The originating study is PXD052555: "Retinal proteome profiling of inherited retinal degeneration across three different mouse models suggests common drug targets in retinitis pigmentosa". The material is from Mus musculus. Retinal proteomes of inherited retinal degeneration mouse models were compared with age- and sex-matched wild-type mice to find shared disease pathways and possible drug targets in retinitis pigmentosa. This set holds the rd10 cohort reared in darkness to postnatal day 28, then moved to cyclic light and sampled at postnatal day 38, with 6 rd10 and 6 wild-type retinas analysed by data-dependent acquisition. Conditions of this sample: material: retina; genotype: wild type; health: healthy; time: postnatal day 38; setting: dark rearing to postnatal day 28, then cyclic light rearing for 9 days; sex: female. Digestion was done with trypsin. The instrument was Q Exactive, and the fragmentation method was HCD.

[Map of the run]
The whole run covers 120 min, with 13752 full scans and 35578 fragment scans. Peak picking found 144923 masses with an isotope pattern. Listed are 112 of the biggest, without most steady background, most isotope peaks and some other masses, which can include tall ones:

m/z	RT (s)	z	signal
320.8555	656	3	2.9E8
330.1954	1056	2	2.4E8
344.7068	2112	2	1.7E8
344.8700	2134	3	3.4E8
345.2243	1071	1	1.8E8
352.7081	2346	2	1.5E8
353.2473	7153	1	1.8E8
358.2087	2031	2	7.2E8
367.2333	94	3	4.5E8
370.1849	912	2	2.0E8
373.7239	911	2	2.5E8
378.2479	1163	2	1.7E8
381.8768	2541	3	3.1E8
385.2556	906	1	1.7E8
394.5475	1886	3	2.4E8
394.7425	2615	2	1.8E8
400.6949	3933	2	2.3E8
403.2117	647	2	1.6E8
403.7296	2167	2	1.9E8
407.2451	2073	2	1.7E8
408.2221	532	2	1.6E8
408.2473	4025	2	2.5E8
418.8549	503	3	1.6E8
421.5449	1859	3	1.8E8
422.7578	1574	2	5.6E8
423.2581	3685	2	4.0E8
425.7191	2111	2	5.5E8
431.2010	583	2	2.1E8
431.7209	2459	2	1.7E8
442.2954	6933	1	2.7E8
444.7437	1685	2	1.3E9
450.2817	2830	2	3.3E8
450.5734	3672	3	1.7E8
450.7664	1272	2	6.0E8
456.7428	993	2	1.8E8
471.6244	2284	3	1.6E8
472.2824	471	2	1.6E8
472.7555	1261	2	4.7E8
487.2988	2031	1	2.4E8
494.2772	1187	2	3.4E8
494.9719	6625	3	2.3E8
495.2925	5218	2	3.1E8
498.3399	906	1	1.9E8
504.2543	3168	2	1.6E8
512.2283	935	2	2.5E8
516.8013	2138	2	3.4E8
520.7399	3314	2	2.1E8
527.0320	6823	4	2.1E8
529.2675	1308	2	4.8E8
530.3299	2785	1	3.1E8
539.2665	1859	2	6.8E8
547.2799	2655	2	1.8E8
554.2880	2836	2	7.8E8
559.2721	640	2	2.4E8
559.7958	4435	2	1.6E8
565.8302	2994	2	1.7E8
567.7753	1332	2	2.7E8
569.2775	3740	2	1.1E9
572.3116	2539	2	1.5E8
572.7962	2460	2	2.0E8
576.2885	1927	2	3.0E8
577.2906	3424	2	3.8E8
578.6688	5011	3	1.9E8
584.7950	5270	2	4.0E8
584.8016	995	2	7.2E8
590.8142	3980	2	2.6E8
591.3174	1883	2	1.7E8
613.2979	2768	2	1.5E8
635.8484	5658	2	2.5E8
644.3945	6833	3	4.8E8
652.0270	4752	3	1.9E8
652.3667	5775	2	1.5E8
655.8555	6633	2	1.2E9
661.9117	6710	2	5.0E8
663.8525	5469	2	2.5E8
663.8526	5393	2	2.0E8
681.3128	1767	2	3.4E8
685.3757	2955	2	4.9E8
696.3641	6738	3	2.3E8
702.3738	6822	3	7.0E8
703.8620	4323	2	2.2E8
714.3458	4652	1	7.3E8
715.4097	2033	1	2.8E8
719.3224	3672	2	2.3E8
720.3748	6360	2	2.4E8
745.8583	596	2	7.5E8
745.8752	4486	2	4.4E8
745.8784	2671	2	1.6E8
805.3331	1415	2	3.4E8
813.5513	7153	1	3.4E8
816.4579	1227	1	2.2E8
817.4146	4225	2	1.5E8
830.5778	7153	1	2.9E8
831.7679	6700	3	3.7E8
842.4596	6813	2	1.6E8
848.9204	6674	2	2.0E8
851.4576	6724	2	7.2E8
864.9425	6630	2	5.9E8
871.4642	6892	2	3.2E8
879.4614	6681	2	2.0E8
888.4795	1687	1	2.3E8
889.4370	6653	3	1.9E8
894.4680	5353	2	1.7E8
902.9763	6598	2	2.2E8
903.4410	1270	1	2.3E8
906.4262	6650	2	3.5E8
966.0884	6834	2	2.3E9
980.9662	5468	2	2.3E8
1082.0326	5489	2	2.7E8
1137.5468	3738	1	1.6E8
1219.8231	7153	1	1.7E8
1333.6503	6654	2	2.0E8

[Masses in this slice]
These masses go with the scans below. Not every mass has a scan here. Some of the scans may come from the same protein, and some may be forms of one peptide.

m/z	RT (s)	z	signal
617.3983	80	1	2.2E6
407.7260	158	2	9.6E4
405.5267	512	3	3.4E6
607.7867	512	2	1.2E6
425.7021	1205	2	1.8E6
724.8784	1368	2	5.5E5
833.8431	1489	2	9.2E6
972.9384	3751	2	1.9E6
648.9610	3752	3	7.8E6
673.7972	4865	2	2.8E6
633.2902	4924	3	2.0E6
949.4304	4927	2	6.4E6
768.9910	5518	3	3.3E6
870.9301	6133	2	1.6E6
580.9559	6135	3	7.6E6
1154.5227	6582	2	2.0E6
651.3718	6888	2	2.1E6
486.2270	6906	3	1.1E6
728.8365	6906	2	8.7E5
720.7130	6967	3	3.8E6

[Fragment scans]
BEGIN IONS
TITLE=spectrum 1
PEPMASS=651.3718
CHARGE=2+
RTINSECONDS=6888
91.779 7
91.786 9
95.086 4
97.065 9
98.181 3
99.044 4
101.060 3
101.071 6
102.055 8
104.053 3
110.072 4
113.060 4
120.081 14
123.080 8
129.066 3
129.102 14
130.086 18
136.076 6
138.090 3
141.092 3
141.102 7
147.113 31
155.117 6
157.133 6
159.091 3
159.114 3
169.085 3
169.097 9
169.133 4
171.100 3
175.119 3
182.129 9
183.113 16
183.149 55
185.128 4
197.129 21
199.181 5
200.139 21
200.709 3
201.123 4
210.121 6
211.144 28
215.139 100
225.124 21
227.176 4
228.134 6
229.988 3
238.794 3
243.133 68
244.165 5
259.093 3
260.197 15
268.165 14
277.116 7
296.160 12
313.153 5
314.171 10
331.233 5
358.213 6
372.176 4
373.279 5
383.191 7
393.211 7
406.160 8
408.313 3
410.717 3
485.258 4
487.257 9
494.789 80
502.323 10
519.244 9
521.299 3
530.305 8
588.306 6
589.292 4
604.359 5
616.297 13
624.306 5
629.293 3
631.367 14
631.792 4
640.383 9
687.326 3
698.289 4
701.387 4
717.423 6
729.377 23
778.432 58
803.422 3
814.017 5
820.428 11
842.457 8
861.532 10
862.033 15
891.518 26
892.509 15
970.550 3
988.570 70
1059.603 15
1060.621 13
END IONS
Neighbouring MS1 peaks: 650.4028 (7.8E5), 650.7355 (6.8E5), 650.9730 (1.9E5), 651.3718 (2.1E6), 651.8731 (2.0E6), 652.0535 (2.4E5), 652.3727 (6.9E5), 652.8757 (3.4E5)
Matches:
1. ELAPLFEELIK, secure, 99%
Protein: Ragulator complex protein LAMTOR3 (Lamtor3, O88653)
Annotation: y1 at 147.113, y2 at 260.197, y3 at 373.279, y4 at 502.323, y5 at 631.367, y6 at 778.432, y7 at 891.518, y8 at 988.570, y8^2+ at 494.789, y9 at 1059.603, y9^2+ at 530.305, b2 at 243.133, b3 at 314.171, y1-H2O at 129.102, y1-NH3 at 130.086, y9-H2O^2+ at 521.299, b2-H2O at 225.124, b3-H2O at 296.160, b4-H2O at 393.211, a1 at 102.055, a2 at 215.139, internal AP-CO at 141.102, internal LA-CO at 157.133, internal AP at 169.097, internal PL-CO at 183.149, internal LA at 185.128, internal LI-CO at 199.181, internal PL at 211.144, internal LI at 227.176, internal EE at 259.093, internal FE at 277.116, internal PLF at 358.213, internal EEL at 372.176, internal FEE at 406.160, internal EELI at 485.258, internal PLFE at 487.257, internal LFEE at 519.244, internal PLFEE at 616.297, internal PLFEEL at 729.377, Imm-F at 120.081

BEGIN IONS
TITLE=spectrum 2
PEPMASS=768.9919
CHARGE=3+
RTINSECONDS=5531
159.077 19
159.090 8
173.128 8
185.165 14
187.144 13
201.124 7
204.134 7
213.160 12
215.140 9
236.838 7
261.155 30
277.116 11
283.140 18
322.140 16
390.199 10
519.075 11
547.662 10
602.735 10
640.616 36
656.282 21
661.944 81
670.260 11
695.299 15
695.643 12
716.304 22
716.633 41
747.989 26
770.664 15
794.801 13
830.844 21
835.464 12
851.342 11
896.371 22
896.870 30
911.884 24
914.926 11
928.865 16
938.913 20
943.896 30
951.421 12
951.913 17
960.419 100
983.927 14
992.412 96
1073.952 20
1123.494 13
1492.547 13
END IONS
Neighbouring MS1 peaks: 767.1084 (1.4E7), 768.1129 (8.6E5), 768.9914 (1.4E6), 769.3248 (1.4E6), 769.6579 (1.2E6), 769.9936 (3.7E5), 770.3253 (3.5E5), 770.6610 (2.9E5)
Matches:
1. SAYPGQITSNM[Oxidation]FC[Carbamidomethyl]AGYLEGGK, carrying a calcium ion in place of two protons (+37.947 Da) at an undetermined site, outside chance, 20%
2. SAYP[Oxidation]GQITSNMFC[Carbamidomethyl]AGYLEGGK + a calcium ion in place of two protons (+37.947 Da) (site open), outside chance, 20%
3. other, uncertain, 60%
Protein: Serine protease 1 (PRSS1, P00760, Bos taurus), a common contaminant, if the peptide is right
Annotation (best match): y2 at 204.134, y3 at 261.155, y14^2+ at 794.801, y15^2+ at 851.342, y17^2+ at 943.896, y18^2+ at 992.412, y18^3+ at 661.944, y19^2+ at 1073.952, y19^3+ at 716.304, b2 at 159.077, b3 at 322.140, y17-CH4SO^2+ at 911.884, y18-CH4SO^2+ at 960.419, internal PGQ at 283.140, y19^3+ isotope at 716.633

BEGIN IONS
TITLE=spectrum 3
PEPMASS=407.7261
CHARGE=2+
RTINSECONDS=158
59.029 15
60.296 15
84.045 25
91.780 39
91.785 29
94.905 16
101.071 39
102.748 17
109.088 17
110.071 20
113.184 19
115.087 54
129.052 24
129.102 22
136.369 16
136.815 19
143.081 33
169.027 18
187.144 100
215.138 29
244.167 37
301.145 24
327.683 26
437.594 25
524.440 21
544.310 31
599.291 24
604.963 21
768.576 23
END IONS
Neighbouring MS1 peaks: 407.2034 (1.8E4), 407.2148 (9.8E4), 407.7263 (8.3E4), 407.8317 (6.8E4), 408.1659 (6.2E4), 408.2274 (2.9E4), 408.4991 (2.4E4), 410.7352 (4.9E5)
Matches:
1. KQAQDPK, uncertain, 60%
2. other, uncertain, 40%
Protein: SAND domain-containing protein (Gmeb1, Q3UYV4), if the peptide is right
Annotation: y2 at 244.167, y1-H2O at 129.102, Imm-Q-NH3 at 84.045, Imm-Q at 101.071

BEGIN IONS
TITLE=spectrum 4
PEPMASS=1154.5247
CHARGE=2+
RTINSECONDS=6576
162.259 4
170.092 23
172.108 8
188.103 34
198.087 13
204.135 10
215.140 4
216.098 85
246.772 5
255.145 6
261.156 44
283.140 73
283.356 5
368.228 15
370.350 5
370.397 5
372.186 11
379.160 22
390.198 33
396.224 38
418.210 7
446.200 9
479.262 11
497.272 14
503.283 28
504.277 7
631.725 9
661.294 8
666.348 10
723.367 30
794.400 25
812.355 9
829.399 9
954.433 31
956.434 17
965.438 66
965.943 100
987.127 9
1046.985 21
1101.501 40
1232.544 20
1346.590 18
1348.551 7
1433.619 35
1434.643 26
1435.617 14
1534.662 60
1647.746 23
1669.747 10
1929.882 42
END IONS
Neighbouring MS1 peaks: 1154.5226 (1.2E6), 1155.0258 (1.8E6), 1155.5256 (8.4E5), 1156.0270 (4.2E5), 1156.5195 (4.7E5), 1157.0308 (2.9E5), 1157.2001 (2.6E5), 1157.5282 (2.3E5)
Matches:
1. [Carbamidomethyl]-SAYPGQITSNMFC[Carbamidomethyl]AGYLEGGK, favoured, 70%
2. other, outside chance, 30%
Protein: Serine protease 1 (PRSS1, P00760, Bos taurus), a common contaminant, if the peptide is right
Annotation: y2 at 204.135, y3 at 261.156, y4 at 390.198, y5 at 503.283, y6 at 666.348, y7 at 723.367, y8 at 794.400, y9 at 954.433, y10 at 1101.501, y11 at 1232.544, y12 at 1346.590, y13 at 1433.619, y14 at 1534.662, y15 at 1647.746, y18 at 1929.882, y18^2+ at 965.438, y19^2+ at 1046.985, b2 at 216.098, b3 at 379.160, b6 at 661.294, y4-H2O at 372.186, y18-H2O^2+ at 956.434, b2-H2O at 198.087, a2 at 188.103, internal IT at 215.140, internal PGQ at 283.140, internal PGQI at 396.224, internal YPGQ at 446.200, internal PGQIT at 497.272, y18^2+ isotope at 965.943

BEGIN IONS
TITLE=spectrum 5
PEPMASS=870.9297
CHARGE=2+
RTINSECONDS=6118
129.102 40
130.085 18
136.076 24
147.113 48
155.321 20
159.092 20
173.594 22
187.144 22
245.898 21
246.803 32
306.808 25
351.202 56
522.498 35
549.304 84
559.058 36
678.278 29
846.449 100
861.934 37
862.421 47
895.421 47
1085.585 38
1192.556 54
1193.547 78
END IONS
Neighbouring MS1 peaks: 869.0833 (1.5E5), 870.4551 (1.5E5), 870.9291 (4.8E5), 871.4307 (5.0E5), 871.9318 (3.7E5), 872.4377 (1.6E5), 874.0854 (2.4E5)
Matches:
1. RSIQFVDWC[Carbamidomethyl]PTGFK, probable, 90%
Protein: Tubulin alpha-1B chain (Tuba1b, P05213) (or a close relative)
Annotation: y1 at 147.113, y3 at 351.202, y5 at 549.304, y7 at 895.421, b7 at 846.449, b9 at 1192.556, y1-H2O at 129.102, y1-NH3 at 130.085, precursor-H2O^2+ at 861.934, precursor-NH3^2+ at 862.421, Imm-W at 159.092

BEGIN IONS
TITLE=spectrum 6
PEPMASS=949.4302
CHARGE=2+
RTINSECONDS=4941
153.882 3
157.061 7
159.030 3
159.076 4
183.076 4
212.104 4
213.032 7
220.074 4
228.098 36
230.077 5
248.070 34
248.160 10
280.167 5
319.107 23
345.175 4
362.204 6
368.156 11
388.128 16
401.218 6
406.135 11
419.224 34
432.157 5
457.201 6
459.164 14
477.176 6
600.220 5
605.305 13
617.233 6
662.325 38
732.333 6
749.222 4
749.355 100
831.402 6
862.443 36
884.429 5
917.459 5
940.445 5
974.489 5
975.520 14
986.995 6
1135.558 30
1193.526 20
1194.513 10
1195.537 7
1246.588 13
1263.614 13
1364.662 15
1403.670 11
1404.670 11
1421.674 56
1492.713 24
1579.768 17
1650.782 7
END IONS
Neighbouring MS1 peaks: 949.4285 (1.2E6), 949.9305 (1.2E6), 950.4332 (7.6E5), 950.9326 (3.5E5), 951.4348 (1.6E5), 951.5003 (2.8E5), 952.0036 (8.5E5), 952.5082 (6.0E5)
Matches:
1. SC[Carbamidomethyl]ASAGTQC[Carbamidomethyl]LISGWGNTK, secure, 99%
Protein: Serine protease 1 (PRSS1, P00760, Bos taurus), a common contaminant
Annotation: y2 at 248.160, y3 at 362.204, y4 at 419.224, y5 at 605.305, y6 at 662.325, y7 at 749.355, y8 at 862.443, y9 at 975.520, y10 at 1135.558, y11 at 1263.614, y12 at 1364.662, y13 at 1421.674, y14 at 1492.713, y15 at 1579.768, y16 at 1650.782, b2 at 248.070, b3 at 319.107, b4 at 406.135, b5 at 477.176, y3-NH3 at 345.175, y4-H2O at 401.218, y7-NH3 at 732.333, y11-NH3 at 1246.588, y13-H2O at 1403.670, y13-NH3 at 1404.670, b4-H2O at 388.128, b5-H2O at 459.164, b7-H2O at 617.233, a2 at 220.074, internal AS at 159.076

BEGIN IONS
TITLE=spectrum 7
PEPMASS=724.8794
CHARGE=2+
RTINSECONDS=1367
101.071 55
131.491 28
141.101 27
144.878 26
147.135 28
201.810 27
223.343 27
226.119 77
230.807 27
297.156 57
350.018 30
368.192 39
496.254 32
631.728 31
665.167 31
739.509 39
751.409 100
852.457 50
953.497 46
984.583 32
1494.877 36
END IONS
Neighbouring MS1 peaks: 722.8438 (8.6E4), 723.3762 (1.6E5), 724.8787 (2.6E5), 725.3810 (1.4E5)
Matches:
1. APQAQTTPGPGPAGAK, probable, 90%
Annotation: y9 at 751.409, y10 at 852.457, y11 at 953.497, b3 at 297.156, b4 at 368.192, b5 at 496.254, a2 at 141.101, internal PQ at 226.119, Imm-Q at 101.071

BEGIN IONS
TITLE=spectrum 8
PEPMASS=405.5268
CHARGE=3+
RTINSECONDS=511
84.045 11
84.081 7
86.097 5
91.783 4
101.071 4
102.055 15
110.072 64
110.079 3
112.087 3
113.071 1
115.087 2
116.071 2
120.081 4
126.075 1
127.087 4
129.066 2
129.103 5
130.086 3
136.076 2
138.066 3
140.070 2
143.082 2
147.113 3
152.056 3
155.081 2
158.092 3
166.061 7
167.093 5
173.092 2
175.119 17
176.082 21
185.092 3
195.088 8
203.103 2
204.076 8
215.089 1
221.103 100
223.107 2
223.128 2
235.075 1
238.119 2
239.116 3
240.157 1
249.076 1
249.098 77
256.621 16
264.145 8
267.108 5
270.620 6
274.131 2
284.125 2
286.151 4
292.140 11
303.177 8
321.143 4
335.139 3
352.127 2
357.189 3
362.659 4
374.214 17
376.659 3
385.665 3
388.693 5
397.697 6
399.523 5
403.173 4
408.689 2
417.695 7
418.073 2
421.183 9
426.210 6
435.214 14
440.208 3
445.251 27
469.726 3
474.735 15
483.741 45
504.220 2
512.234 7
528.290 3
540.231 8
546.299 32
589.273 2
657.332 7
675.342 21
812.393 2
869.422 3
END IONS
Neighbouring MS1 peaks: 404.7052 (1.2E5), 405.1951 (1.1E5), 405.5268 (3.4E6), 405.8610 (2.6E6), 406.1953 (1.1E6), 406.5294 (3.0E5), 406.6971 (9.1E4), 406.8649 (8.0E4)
Matches:
1. [Gln->pyro-Glu]-QHPGHETAAQR, secure, 99%
Protein: Inosine-5'-monophosphate dehydrogenase (Impdh1, F7DEU6)
Annotation: y1 at 175.119, y2 at 303.177, y3 at 374.214, y4 at 445.251, y4^2+ at 223.128, y5 at 546.299, y6 at 675.342, y7 at 812.393, y8 at 869.422, y8^2+ at 435.214, y9^2+ at 483.741, b2 at 249.098, b4 at 403.173, b5 at 540.231, b5^2+ at 270.620, b6^2+ at 335.139, b7^2+ at 385.665, b8^2+ at 421.183, y1-NH3 at 158.092, y2-NH3 at 286.151, y3-NH3 at 357.189, y5-H2O at 528.290, y6-H2O at 657.332, y7-H2O^2+ at 397.697, y8-H2O^2+ at 426.210, y9-H2O^2+ at 474.735, b7-H2O^2+ at 376.659, a1 at 84.045, a2 at 221.103, a5 at 512.234, precursor-H2O^3+ at 399.523, internal AA-CO at 115.087, internal PG-CO at 127.087, internal AA at 143.082, internal PG at 155.081, internal GH-CO at 167.093, internal TA at 173.092, internal GH at 195.088, internal HE at 267.108, internal HPG at 292.140, Imm-Q at 101.071, Imm-E at 102.055, Imm-H at 110.072, Imm-R-NH3 at 112.087

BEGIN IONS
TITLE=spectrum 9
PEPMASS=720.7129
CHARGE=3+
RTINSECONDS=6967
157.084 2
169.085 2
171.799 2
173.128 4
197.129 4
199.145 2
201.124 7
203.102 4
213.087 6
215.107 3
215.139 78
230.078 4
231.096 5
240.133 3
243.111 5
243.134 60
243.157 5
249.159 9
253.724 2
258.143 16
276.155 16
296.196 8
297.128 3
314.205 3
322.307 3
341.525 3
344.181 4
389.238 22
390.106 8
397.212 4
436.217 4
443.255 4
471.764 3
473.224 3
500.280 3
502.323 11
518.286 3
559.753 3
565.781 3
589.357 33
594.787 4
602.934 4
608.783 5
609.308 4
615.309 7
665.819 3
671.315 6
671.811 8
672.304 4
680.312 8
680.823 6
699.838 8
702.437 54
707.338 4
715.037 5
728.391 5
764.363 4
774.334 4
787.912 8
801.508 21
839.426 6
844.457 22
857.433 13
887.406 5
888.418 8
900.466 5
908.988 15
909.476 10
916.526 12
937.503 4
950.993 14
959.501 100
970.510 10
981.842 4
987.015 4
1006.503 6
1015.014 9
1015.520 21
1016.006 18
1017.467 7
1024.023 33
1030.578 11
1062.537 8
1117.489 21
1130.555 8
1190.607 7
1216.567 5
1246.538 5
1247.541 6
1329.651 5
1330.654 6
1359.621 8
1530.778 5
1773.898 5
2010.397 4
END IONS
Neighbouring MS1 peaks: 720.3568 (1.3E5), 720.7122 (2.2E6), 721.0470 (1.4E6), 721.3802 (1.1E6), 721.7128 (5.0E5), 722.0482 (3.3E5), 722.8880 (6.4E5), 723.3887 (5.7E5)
Matches:
1. IETELRDIC[Carbamidomethyl]NDVLSLLEK, secure, 99%
Protein: 14-3-3 protein zeta/delta (Ywhaz, P63101)
Annotation: y2 at 276.155, y3 at 389.238, y4 at 502.323, y5 at 589.357, y6 at 702.437, y7 at 801.508, y8 at 916.526, y9 at 1030.578, y10 at 1190.607, y13^2+ at 787.912, y14^2+ at 844.457, y16^2+ at 959.501, y17^2+ at 1024.023, b2 at 243.134, b3 at 344.181, b4 at 473.224, b7 at 857.433, b9 at 1130.555, b9^2+ at 565.781, b11 at 1359.621, b11^2+ at 680.312, y2-H2O at 258.143, y15-NH3^2+ at 900.466, y16-NH3^2+ at 950.993, y17-H2O^2+ at 1015.014, b7-H2O at 839.426, b11-H2O^2+ at 671.315, a2 at 215.139, precursor-NH3^3+ at 715.037, internal LS-CO at 173.128, internal LS at 201.124, internal ET-CO at 203.102, internal ET-H2O at 213.087, internal ND at 230.078, internal ET at 231.096, internal LSL-H2O at 296.196, internal LSL at 314.205, internal C[Carbamidomethyl]ND at 390.106, internal TELR at 500.280, b11-H2O^2+ isotope at 671.811

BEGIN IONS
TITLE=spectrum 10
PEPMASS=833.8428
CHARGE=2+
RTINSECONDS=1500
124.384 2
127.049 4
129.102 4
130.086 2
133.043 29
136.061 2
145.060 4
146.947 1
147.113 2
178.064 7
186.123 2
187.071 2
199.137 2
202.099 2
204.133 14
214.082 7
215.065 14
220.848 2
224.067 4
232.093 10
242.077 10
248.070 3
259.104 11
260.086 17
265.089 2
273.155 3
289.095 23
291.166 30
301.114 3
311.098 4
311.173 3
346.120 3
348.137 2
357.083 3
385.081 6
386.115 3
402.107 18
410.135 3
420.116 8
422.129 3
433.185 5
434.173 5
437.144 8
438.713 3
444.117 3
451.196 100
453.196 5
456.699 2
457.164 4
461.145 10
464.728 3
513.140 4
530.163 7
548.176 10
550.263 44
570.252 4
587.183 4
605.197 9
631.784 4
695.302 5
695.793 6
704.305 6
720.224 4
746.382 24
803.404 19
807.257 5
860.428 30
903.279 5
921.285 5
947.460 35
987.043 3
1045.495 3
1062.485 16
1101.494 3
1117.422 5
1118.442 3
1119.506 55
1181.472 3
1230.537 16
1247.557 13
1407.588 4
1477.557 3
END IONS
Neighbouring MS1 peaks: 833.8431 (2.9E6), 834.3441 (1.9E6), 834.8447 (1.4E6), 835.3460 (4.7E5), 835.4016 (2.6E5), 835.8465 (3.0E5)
Matches:
1. [Carbamidomethyl]-DSC[Carbamidomethyl]QGDSGGPVVC[Carbamidomethyl]SGK, uncertain, 50%
2. D[Carbamidomethyl]SC[Carbamidomethyl]QGDSGGPVVC[Carbamidomethyl]SGK, outside chance, 15%
3. other, outside chance, 35%
Protein: Serine protease 1 (PRSS1, P00760, Bos taurus), a common contaminant, if the peptide is right
Annotation (best match): y1 at 147.113, y2 at 204.133, y3 at 291.166, y4 at 451.196, y5 at 550.263, y7 at 746.382, y8 at 803.404, y9 at 860.428, y10 at 947.460, y11 at 1062.485, y12 at 1119.506, y13 at 1247.557, y14 at 1407.588, y14^2+ at 704.305, b2 at 260.086, b3 at 420.116, b4 at 548.176, b5 at 605.197, b6 at 720.224, b7 at 807.257, b11 at 1117.422, y1-H2O at 129.102, y1-NH3 at 130.086, y2-H2O at 186.123, y3-H2O at 273.155, y4-H2O at 433.185, y4-NH3 at 434.173, y12-H2O at 1101.494, y13-NH3 at 1230.537, y14-H2O^2+ at 695.302, y14-NH3^2+ at 695.793, b2-H2O at 242.077, b3-H2O at 402.107, b4-H2O at 530.163, b5-H2O at 587.183, b9-H2O at 903.279, a1 at 145.060, a2 at 232.093, internal SC[Carbamidomethyl] at 248.070, internal C[Carbamidomethyl]Q at 289.095, internal QGD at 301.114, internal GGPV at 311.173, internal C[Carbamidomethyl]QG at 346.120, internal C[Carbamidomethyl]QGD at 461.145, Imm-C(cam) at 133.043

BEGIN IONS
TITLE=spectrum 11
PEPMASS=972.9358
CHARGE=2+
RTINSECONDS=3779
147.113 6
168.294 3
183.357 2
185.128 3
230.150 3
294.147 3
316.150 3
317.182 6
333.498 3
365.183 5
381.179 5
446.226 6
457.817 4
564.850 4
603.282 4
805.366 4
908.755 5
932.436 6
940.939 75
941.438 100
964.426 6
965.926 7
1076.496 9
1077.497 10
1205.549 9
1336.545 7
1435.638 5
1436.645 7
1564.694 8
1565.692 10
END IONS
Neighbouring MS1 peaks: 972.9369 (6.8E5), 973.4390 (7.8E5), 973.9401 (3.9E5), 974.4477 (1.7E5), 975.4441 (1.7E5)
Matches:
1. LAEQAERYDEMVESM[Oxidation]K, probable, 90%
Protein: 14-3-3 protein epsilon (Ywhae, P62259)
Annotation: y1 at 147.113, y2 at 294.147, y3 at 381.179, b2 at 185.128, b9 at 1076.496, b10 at 1205.549, b12 at 1435.638, b13 at 1564.694, y2-CH4SO at 230.150, y3-CH4SO at 317.182, y4-CH4SO at 446.226, precursor-CH4SO^2+ at 940.939, precursor-NH3^2+ at 964.426, precursor-CH4SO^2+ isotope at 941.438, b9 isotope at 1077.497, b12 isotope at 1436.645, b13 isotope at 1565.692

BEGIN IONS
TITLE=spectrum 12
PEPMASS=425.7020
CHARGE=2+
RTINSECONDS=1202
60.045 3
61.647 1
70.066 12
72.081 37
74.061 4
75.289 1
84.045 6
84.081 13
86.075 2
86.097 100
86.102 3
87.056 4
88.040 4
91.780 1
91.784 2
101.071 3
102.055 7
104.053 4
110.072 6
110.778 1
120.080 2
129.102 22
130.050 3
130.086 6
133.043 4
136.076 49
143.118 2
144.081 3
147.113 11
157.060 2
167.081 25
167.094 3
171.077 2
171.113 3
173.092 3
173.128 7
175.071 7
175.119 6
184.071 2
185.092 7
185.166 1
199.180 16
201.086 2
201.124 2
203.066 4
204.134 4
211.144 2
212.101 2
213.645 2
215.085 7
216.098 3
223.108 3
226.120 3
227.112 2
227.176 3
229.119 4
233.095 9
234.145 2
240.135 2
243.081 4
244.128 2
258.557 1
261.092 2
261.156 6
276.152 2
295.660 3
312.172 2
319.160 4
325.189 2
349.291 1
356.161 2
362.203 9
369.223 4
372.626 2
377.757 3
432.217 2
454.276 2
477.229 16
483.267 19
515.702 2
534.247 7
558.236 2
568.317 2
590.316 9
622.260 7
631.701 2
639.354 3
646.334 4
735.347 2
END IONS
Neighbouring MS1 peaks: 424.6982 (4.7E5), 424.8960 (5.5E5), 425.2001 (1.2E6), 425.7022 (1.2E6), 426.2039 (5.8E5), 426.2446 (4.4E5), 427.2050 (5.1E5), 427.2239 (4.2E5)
Matches:
1. EMLDTNK, secure, 99%
Protein: AP-3 complex subunit beta-2 (Ap3b2, Q9JME5)
Annotation: y1 at 147.113, y2 at 261.156, y3 at 362.203, y4 at 477.229, y5 at 590.316, y5^2+ at 295.660, b2 at 261.092, y1-H2O at 129.102, y1-NH3 at 130.086, y2-NH3 at 244.128, b2-H2O at 243.081, b3-H2O at 356.161, a1 at 102.055, a2 at 233.095, Imm-T at 74.061, Imm-E-H2O at 84.045, Imm-K-NH3 at 84.081, Imm-L/I at 86.097, Imm-N at 87.056, Imm-D at 88.040, Imm-M at 104.053

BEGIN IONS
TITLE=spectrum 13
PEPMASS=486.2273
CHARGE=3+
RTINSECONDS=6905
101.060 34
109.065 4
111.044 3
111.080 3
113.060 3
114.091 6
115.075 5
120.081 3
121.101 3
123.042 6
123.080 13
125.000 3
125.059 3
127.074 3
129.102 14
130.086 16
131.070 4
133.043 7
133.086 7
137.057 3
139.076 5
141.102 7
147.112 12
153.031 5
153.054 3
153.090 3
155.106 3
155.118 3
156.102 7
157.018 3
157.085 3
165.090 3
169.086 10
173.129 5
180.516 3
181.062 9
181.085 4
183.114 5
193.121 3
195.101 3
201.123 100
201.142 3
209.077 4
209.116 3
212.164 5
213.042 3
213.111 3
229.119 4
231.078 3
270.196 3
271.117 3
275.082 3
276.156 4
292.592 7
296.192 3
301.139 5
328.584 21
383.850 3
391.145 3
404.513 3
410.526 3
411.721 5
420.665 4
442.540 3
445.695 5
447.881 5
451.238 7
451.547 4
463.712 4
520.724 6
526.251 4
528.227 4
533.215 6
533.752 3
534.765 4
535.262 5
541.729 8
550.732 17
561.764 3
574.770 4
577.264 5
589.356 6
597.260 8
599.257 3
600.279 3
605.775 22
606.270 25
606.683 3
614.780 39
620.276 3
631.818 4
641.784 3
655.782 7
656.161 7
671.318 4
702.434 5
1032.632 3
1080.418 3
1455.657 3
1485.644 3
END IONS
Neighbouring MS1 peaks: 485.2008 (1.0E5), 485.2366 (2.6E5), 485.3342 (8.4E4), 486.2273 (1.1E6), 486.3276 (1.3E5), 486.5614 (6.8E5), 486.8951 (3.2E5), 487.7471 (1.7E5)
Compared with scan 9, the neutral mass is about 703.46 Da lighter. The peaks in common include scan 9's y2, y5 and y6. Shifted by that mass: scan 9's b11 to 656.161 (b5 here).
Matches:
1. DIC[Carbamidomethyl]NDVLSLLEK plus a calcium ion in place of two protons (+37.947 Da), site not determined, probable, 90%
Protein: 14-3-3 protein zeta/delta (Ywhaz, P63101)
Annotation: y1 at 147.112, y2 at 276.156, y5 at 589.356, y6 at 702.434, y9^2+ at 534.765, y10^2+ at 614.780, y11^2+ at 671.318, y11^3+ at 447.881, b2 at 229.119, b5 at 656.161, y1-H2O at 129.102, y1-NH3 at 130.086, y9-NH3^2+ at 526.251, y10-H2O^2+ at 605.775, y10-NH3^2+ at 606.270, a2 at 201.123, Imm-C(cam) at 133.043, y9^2+ isotope at 535.262

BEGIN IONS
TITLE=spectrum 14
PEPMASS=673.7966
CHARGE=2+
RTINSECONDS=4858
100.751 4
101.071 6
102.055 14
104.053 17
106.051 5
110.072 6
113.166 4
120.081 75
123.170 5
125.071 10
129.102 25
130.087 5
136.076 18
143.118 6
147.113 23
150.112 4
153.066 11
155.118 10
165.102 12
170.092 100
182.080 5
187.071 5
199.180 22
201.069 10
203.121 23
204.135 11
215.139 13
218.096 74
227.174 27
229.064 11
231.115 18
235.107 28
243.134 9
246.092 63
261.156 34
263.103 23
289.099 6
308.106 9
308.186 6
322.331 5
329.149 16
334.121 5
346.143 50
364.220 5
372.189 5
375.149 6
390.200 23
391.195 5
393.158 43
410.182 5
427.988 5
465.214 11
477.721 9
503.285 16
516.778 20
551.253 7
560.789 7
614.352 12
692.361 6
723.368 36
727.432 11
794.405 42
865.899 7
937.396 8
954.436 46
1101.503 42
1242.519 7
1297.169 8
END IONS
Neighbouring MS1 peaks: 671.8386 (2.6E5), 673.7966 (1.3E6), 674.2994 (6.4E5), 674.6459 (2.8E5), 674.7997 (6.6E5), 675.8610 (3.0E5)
Matches:
1. NMFC[Carbamidomethyl]AGYLEGGK, secure, 99%
Protein: Serine protease 1 (PRSS1, P00760, Bos taurus), a common contaminant
Annotation: y1 at 147.113, y2 at 204.135, y3 at 261.156, y4 at 390.200, y5 at 503.285, y7 at 723.368, y8 at 794.405, y9 at 954.436, y9^2+ at 477.721, y10 at 1101.503, y10^2+ at 551.253, b2 at 246.092, b3 at 393.158, y1-H2O at 129.102, y1-NH3 at 130.087, y4-H2O at 372.189, b2-NH3 at 229.064, b3-H2O at 375.149, a2 at 218.096, internal EG at 187.071, internal LE-CO at 215.139, internal LE at 243.134, internal FC[Carbamidomethyl] at 308.106, Imm-E at 102.055, Imm-M at 104.053, Imm-F at 120.081, Imm-Y at 136.076

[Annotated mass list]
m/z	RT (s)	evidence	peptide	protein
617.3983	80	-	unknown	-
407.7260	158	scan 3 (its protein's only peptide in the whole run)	KQAQDPK (uncertain)	Gmeb1, if the peptide is right (rests on one peptide)
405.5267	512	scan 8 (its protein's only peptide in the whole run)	[Gln->pyro-Glu]-QHPGHETAAQR	Impdh1 (rests on one peptide)
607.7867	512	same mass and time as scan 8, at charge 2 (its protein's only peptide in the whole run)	[Gln->pyro-Glu]-QHPGHETAAQR	Impdh1 (rests on one peptide)
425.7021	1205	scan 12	EMLDTNK	Ap3b2
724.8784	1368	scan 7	APQAQTTPGPGPAGAK	-
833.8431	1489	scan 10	[Carbamidomethyl]-DSC[Carbamidomethyl]QGDSGGPVVC[Carbamidomethyl]SGK (uncertain)	PRSS1 of Bos taurus, a contaminant, if the peptide is right
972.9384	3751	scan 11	LAEQAERYDEMVESM[Oxidation]K	Ywhae
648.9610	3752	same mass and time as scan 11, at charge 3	LAEQAERYDEMVESM[Oxidation]K	Ywhae
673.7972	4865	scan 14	NMFC[Carbamidomethyl]AGYLEGGK	PRSS1 of Bos taurus, a contaminant
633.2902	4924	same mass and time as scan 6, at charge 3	SC[Carbamidomethyl]ASAGTQC[Carbamidomethyl]LISGWGNTK	PRSS1 of Bos taurus, a contaminant
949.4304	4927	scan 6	SC[Carbamidomethyl]ASAGTQC[Carbamidomethyl]LISGWGNTK	PRSS1 of Bos taurus, a contaminant
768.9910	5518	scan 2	SAYPGQITSNM[Oxidation]FC[Carbamidomethyl]AGYLEGGK with a calcium ion in place of two protons (+37.947 Da) (unlocalised) (only a guess)	PRSS1 of Bos taurus, a contaminant, if the peptide is right
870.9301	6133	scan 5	RSIQFVDWC[Carbamidomethyl]PTGFK	Tuba1b (or a close relative)
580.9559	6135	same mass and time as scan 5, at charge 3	RSIQFVDWC[Carbamidomethyl]PTGFK	Tuba1b (or a close relative)
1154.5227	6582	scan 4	[Carbamidomethyl]-SAYPGQITSNMFC[Carbamidomethyl]AGYLEGGK (uncertain)	PRSS1 of Bos taurus, a contaminant, if the peptide is right
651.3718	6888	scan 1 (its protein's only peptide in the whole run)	ELAPLFEELIK	Lamtor3 (rests on one peptide)
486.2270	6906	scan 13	DIC[Carbamidomethyl]NDVLSLLEK with a calcium ion in place of two protons (+37.947 Da) (unlocalised)	Ywhaz
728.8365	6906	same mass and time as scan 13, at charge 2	DIC[Carbamidomethyl]NDVLSLLEK, carrying a calcium ion in place of two protons (+37.947 Da) at an undetermined site	Ywhaz
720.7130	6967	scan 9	IETELRDIC[Carbamidomethyl]NDVLSLLEK	Ywhaz

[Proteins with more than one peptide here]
- Scans 6 and 14: 2 peptides of Serine protease 1 (PRSS1, P00760, Bos taurus), a common contaminant. These scans cover residues 131-148 and 182-193 of its 246 residues. Scans 2, 4 and 10 may belong here too.
- Scans 9 and 13: 2 peptides of 14-3-3 protein zeta/delta (Ywhaz, P63101). These scans cover residues 86-103 of its 245 residues.